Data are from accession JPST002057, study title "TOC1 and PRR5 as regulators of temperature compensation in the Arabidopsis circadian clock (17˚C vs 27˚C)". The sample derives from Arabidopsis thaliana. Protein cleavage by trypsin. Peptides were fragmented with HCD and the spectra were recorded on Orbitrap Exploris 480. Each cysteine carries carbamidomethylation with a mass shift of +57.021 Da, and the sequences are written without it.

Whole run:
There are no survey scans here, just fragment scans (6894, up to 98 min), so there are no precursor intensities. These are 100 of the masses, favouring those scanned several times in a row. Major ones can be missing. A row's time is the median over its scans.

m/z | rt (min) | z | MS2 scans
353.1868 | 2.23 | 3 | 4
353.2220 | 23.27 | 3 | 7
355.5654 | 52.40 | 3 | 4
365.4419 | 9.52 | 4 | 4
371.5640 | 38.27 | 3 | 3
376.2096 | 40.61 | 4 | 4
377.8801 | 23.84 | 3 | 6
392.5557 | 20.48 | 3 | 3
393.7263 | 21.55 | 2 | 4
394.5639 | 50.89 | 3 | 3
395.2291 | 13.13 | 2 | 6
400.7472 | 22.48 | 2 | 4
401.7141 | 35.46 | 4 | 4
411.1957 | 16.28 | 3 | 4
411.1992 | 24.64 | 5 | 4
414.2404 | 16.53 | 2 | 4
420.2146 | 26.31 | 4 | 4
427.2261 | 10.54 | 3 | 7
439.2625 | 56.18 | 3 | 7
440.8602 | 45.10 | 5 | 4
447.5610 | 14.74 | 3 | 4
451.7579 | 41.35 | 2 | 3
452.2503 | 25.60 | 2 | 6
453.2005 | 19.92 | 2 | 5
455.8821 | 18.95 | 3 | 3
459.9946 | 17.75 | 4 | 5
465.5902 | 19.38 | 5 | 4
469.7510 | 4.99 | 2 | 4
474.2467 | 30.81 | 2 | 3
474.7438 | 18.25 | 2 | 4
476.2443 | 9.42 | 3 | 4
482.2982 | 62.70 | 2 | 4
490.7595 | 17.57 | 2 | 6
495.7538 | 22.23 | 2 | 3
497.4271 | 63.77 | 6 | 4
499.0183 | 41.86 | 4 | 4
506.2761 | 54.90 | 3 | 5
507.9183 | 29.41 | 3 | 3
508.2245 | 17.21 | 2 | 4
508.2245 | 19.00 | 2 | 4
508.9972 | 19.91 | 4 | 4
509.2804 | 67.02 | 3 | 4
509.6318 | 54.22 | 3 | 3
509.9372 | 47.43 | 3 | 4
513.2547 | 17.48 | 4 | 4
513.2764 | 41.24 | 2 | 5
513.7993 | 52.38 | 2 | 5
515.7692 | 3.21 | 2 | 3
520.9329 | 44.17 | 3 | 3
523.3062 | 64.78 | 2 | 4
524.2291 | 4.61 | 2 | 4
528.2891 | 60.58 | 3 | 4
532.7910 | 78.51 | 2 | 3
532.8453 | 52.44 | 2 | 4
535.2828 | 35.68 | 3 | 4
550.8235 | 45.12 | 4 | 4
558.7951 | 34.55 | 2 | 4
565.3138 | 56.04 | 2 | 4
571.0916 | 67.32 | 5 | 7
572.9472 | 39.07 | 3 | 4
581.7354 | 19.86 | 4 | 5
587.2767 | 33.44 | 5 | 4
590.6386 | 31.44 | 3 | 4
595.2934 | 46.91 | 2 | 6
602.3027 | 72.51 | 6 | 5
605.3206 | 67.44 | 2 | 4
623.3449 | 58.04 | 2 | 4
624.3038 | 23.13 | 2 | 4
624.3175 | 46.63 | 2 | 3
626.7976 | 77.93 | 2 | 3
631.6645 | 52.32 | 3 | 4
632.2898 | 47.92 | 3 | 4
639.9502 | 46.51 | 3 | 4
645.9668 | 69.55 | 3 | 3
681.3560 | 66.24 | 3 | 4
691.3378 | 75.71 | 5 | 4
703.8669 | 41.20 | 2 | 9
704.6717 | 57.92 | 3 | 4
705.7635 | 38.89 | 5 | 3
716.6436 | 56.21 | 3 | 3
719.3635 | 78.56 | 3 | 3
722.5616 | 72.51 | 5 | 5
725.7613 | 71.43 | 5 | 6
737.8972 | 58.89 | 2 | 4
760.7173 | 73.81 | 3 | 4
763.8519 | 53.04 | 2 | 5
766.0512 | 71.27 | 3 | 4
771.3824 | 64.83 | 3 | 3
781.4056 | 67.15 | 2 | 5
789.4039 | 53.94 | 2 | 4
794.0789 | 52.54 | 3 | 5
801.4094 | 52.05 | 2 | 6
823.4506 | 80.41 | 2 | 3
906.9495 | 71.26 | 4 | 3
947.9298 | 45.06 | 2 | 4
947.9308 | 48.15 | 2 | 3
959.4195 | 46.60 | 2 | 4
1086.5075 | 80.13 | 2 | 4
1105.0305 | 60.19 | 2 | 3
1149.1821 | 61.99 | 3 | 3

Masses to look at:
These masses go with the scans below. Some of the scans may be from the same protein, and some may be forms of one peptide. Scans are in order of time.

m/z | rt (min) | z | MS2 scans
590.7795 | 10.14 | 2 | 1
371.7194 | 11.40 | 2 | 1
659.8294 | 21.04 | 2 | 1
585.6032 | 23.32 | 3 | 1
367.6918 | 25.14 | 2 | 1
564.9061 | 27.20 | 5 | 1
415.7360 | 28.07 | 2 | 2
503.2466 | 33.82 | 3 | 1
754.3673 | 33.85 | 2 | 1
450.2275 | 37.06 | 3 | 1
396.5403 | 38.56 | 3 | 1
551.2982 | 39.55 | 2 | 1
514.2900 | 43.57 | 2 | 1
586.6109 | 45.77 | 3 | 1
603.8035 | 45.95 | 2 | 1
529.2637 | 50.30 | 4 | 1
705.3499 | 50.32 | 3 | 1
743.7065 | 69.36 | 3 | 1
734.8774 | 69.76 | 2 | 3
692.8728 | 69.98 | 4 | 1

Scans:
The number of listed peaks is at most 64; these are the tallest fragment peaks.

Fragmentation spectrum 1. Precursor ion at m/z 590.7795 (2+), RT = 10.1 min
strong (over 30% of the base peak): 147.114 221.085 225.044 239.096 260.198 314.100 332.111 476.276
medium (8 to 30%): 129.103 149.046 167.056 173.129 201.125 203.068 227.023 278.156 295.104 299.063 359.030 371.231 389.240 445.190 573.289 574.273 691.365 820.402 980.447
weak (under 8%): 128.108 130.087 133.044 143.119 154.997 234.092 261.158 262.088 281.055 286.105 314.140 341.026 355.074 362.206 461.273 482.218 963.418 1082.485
Fragment ions: {"y1-H2O": 129.103, "y1-NH3": 130.087, "imm(C(cam))": 133.044, "y1": 147.114, "a2": 173.129, "b2": 201.125, "y2": 261.158, "y3": 362.206, "y4": 461.273, "y8-NH3²⁺": 482.218, "y5-NH3": 573.289, "y6": 691.365, "y7": 820.402, "y8-NH3": 963.418, "y8": 980.447}
Ranking: {"VTCETEVTNK": "99%"}

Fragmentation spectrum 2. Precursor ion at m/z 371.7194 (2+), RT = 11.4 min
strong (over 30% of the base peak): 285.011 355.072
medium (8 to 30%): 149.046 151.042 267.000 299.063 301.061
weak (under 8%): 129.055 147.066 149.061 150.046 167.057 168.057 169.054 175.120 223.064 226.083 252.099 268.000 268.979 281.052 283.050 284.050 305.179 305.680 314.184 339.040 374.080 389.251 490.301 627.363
Fragment ions: nothing assigned
Ranking: no confident match

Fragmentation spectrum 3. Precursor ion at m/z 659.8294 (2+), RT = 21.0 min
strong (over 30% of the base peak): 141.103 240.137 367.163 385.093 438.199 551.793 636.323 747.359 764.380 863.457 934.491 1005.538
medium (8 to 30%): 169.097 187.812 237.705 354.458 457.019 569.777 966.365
Fragment ions: {"int PA-CO": 141.103, "int PA": 169.097, "int PAA": 240.137, "b4-H2O": 367.163, "b5-H2O": 438.199, "y11²⁺": 551.793, "y6": 636.323, "y7-NH3": 747.359, "y7": 764.380, "y8": 863.457, "y9": 934.491, "y10": 1005.538}
Ranking: {"ESPAAVQTSSDVK": "99%"}

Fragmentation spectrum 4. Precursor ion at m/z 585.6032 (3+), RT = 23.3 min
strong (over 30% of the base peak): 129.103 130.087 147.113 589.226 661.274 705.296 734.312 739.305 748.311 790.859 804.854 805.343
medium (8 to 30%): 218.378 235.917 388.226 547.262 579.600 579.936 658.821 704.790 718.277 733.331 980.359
Fragment ions: {"y1-H2O": 129.103, "y1-NH3": 130.087, "y1": 147.113, "y7²⁺": 388.226, "y14³⁺": 547.262, "precursor-H2O³⁺": 579.600, "precursor-NH3³⁺": 579.936, "b5": 589.226, "b11²⁺": 661.274, "b12²⁺": 704.790, "b12²⁺ isotope": 705.296, "b6": 718.277, "y13-H2O²⁺": 733.331, "b13-H2O²⁺": 739.305, "b13²⁺": 748.311, "b14²⁺": 804.854, "b8": 980.359}
Ranking: {"DRDSDEFDRGQSSLK": "99%"}

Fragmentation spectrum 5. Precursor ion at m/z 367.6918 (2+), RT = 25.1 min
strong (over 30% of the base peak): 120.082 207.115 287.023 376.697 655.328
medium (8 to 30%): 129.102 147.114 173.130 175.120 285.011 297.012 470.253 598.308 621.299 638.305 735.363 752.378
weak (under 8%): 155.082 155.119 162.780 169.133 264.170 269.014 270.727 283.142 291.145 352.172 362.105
Fragment ions: nothing assigned
Ranking: no reliable match

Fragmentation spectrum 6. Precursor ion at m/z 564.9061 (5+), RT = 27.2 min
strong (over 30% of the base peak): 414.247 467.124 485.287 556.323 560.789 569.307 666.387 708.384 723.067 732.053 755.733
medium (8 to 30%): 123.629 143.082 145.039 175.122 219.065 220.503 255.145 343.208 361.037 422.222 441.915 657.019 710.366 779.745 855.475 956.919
Fragment ions: {"int AA": 143.082, "y1": 175.122, "y2-NH3": 255.145, "y3": 343.208, "b3": 414.247, "y5": 485.287, "y6": 556.323, "b10-NH3²⁺": 560.789, "b10²⁺": 569.307, "b19³⁺": 657.019, "b21³⁺": 708.384, "b13²⁺": 710.366, "b22³⁺": 732.053, "b23³⁺": 755.733, "b7": 855.475}
Ranking: {"RKEDTPKPGQPGQAPRPAGPGAAAAAAPR": "90%"}

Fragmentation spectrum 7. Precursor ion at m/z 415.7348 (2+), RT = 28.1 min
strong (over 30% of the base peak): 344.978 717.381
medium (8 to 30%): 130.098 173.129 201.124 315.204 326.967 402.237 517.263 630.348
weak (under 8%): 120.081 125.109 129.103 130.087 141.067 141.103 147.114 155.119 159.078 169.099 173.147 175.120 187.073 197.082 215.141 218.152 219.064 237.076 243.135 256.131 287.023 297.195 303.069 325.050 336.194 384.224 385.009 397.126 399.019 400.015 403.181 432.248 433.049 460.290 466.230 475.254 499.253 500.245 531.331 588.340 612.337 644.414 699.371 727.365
Fragment ions: {"y1-H2O": 129.103, "y1-NH3": 130.087, "int PA-CO": 141.103, "y1": 147.114, "int PA": 169.099, "a2": 173.129, "b2": 201.124, "y2": 218.152, "int SPA": 256.131, "y3-H2O": 297.195, "y3": 315.204, "y4-H2O": 384.224, "y4": 402.237, "y5-H2O": 499.253, "y5": 517.263, "y6-H2O": 612.337, "y6": 630.348, "y7-H2O": 699.371, "y7": 717.381}
Ranking: {"LSLDSPAK": "99%"}

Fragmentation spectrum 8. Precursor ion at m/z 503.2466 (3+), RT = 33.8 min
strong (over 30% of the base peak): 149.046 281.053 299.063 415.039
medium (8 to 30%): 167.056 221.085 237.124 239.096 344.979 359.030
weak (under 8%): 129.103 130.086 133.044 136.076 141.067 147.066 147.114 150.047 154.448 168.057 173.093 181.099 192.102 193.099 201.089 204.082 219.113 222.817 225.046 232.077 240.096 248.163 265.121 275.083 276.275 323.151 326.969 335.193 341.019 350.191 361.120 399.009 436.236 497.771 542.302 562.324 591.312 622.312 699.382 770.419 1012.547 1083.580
Fragment ions: {"y1-H2O": 129.103, "y1-NH3": 130.086, "imm(C(cam))": 133.044, "imm(Y)": 136.076, "y1": 147.114, "a2": 237.124, "y2": 248.163, "b2": 265.121, "y3": 335.193, "y6²⁺": 350.191, "y9-H2O²⁺": 497.771, "y10²⁺": 542.302, "y5": 562.324, "y11²⁺": 622.312, "y6": 699.382, "y7": 770.419, "y9": 1012.547, "y10": 1083.580}
Ranking: {"TYCAEIAHNISTK": "99%"}

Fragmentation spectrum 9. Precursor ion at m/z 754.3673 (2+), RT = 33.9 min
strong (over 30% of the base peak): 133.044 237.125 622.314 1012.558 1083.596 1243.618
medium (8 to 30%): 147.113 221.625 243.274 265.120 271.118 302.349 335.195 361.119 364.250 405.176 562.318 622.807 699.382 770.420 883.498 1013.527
Same neutral mass as scan 8, at another charge and at about the same time. Shared peaks include scan 8's y1, y3, y5, y6, y7, y9, y10 and y11²⁺.
Fragment ions: {"imm(C(cam))": 133.044, "y1": 147.113, "a2": 237.125, "b2": 265.120, "y3": 335.195, "int CAE": 361.119, "y5": 562.318, "y11²⁺": 622.314, "y6": 699.382, "y7": 770.420, "y8": 883.498, "y9": 1012.558, "y10": 1083.596, "y11": 1243.618}
Ranking: {"TYCAEIAHNISTK": "99%"}

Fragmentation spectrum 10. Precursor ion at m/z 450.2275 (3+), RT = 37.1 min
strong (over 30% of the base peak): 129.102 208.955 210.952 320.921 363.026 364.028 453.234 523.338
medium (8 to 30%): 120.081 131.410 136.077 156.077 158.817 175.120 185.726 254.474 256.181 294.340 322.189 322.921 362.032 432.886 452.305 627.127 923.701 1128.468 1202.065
Fragment ions: {"b2-NH3²⁺": 120.081, "y1": 175.120, "b2": 256.181, "y2": 322.189, "b4": 452.305, "y3": 453.234, "b5": 523.338}
Ranking: {"VRPVAEDEMFR": "99%"}

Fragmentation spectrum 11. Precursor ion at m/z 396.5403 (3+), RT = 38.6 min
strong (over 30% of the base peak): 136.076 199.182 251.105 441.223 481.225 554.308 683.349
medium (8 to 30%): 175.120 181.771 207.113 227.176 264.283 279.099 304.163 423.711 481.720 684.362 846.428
Fragment ions: {"imm(Y)": 136.076, "y1": 175.120, "a2": 199.182, "b2": 227.176, "int DY-CO": 251.105, "int DY": 279.099, "y2": 304.163, "y6²⁺": 423.711, "y3": 441.223, "y7²⁺": 481.225, "y4": 554.308, "y5": 683.349}
Ranking: {"LLDYELHER": "99%"}

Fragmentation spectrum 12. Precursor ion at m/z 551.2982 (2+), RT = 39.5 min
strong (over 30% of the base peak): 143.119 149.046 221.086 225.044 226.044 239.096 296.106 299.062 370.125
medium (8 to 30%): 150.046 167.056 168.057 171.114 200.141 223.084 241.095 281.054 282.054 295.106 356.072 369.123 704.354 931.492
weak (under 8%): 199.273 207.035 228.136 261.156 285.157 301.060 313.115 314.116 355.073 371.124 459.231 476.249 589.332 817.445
Fragment ions: {"a2": 143.119, "b2": 171.114, "y2": 261.156, "b3": 285.157, "y4": 476.249, "y5": 589.332, "y6": 704.354, "y7": 817.445, "y8": 931.492}
Ranking: {"GLNIDIQSNK": "99%"}

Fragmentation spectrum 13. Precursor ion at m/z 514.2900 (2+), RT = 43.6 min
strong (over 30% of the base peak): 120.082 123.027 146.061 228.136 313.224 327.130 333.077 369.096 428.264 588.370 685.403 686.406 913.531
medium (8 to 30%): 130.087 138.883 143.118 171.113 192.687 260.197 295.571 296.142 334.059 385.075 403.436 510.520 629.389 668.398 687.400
Fragment ions: nothing assigned
Ranking: no reliable match

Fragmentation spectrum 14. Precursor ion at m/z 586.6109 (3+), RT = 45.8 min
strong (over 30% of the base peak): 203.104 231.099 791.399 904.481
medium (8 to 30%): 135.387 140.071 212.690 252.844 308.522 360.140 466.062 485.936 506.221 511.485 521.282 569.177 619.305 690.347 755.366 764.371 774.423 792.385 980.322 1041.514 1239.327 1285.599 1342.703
Fragment ions: {"a2": 203.104, "b2": 231.099, "b3": 360.140, "y4": 506.221, "y5": 619.305, "y6": 690.347, "y13-H2O²⁺": 755.366, "y13²⁺": 764.371, "y7": 791.399, "y8": 904.481, "y9": 1041.514, "y11": 1285.599}
Ranking: {"TEEIDEHLTAISERD": "99%"}

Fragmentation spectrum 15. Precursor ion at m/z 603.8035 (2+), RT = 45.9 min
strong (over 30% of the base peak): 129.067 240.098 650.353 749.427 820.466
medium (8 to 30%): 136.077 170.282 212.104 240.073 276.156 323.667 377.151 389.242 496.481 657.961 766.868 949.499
Fragment ions: {"b2-H2O": 240.098, "y2": 276.156, "y3": 389.242, "y5": 650.353, "y6": 749.427, "y7": 820.466, "y8": 949.499}
Ranking: {"EQEAVNFLEK": "99%"}

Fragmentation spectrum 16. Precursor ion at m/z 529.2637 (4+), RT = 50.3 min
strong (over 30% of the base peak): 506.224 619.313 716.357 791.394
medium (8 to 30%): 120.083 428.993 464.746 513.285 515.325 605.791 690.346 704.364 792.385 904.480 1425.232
Against scan 14, this peptide measures about 356.21 Da heavier. The peaks in common include scan 14's y4, y5, y6, y7 and y8. Shifted by that mass: scan 14's b3 to 716.357 (b6 here).
Fragment ions: {"y4": 506.224, "b10²⁺": 605.791, "y5": 619.313, "y6": 690.346, "b6": 716.357, "y7": 791.394, "y8": 904.480}
Ranking: {"SLRTEEIDEHLTAISERD": "90%"}

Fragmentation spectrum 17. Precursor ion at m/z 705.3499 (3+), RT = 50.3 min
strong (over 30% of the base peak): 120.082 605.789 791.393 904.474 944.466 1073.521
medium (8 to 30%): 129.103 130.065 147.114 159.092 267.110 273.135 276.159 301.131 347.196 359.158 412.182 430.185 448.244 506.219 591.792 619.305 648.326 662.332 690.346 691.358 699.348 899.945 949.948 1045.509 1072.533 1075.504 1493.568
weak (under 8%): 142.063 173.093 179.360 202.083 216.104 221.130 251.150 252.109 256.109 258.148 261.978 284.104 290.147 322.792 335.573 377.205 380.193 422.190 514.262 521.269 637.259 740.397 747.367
Same neutral mass as scan 16, at another charge and at about the same time. Recurring here: that scan's b10²⁺, y4, y5, y6, y7 and y8.
Fragment ions: {"int TA": 173.093, "b4-NH3²⁺": 221.130, "int HL": 251.150, "int EH": 267.110, "y2": 290.147, "int EHL": 380.193, "y4": 506.219, "y9²⁺": 521.269, "b10²⁺": 605.789, "y5": 619.305, "b11²⁺": 662.332, "y6": 690.346, "precursor-H2O³⁺": 699.348, "y7": 791.393, "y8": 904.474, "b8": 944.466, "b9": 1073.521}
Ranking: {"SLRTEEIDEHLTAISERD": "90%"}

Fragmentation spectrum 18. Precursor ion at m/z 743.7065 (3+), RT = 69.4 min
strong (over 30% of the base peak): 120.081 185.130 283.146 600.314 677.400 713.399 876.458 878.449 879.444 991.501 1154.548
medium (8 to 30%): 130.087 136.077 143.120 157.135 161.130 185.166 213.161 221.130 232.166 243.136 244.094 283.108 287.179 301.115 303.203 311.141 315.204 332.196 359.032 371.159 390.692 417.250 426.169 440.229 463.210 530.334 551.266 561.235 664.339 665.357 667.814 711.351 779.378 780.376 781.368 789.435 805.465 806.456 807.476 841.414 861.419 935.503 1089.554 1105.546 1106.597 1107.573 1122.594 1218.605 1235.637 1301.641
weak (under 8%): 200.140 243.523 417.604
Fragment ions: nothing assigned
Ranking: unknown
A peptide near this m/z would explain some peaks: LAFYDYIGNNPAK (2+), giving b2 185.130, y3 315.204, b3 332.196, y6 600.314, y7 713.399, y8 876.458, y10 1154.548

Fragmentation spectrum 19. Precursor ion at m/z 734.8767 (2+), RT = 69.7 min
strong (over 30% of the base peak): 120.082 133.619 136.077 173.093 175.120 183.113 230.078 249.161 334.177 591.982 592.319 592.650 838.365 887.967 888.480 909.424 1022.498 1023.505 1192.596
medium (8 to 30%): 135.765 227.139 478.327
Fragment ions: {"imm(Y)": 136.077, "int AT": 173.093, "y1": 175.120, "a2": 249.161, "b3": 334.177, "y8": 838.365, "y9": 909.424, "y10": 1022.498, "y10 isotope": 1023.505, "y12": 1192.596}
Ranking: {"YLGLLATGMTADSR": "90%"}

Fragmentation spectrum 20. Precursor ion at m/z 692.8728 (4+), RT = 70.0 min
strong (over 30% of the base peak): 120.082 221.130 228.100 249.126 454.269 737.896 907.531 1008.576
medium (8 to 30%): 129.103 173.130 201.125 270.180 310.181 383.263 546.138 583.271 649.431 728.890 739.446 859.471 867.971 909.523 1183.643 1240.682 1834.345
Fragment ions: nothing assigned
Ranking: no reliable match

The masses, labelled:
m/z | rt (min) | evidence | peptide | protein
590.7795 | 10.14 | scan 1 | VTCETEVTNK | CRWN4
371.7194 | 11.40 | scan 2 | unassigned | -
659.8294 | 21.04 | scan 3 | ESPAAVQTSSDVK | ECT2
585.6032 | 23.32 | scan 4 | DRDSDEFDRGQSSLK | RRM domain-containing protein (A0A654EBF5)
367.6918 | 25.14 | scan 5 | unassigned | -
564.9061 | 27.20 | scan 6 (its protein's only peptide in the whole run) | RKEDTPKPGQPGQAPRPAGPGAAAAAAPR | RPS26B (rests on one peptide)
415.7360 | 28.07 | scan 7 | LSLDSPAK | ECT2
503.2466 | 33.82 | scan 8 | TYCAEIAHNISTK | RPL32B
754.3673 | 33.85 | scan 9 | TYCAEIAHNISTK | RPL32B
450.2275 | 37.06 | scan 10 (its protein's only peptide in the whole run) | VRPVAEDEMFR | Ribosome biogenesis protein NSA2 homolog (A0A178URX6) (rests on one peptide)
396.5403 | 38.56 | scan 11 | LLDYELHER | FLN2
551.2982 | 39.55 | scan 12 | GLNIDIQSNK | RRM domain-containing protein (A0A654EBF5)
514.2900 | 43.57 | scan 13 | unassigned | -
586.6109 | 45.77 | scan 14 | TEEIDEHLTAISERD | PAA2
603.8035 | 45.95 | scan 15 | EQEAVNFLEK | PAA2 (or a close relative)
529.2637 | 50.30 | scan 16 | SLRTEEIDEHLTAISERD | PAA2
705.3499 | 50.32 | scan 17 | SLRTEEIDEHLTAISERD | PAA2
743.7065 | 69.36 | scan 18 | unassigned | -
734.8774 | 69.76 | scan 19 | YLGLLATGMTADSR | PAA2
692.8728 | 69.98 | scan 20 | unassigned | -

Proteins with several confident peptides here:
- Scans 3 and 7: 2 peptides of YTH domain-containing protein ECT2 (ECT2, Q9LJE5). These scans cover residues 18-25 and 635-647 of its 667 residues.
- Scans 4 and 12: 2 peptides of RRM domain-containing protein (AN1_LOCUS1429, A0A654EBF5). These scans cover residues 123-132 and 532-546 of its 574 residues.
- Scans 14, 15, 16, 17 and 19: 4 peptides of Proteasome subunit alpha type-6-B (PAA2, O81147). These scans cover residues 75-88, 172-181 and 229-246 of its 246 residues. 1 of the peptides could also come from a close relative.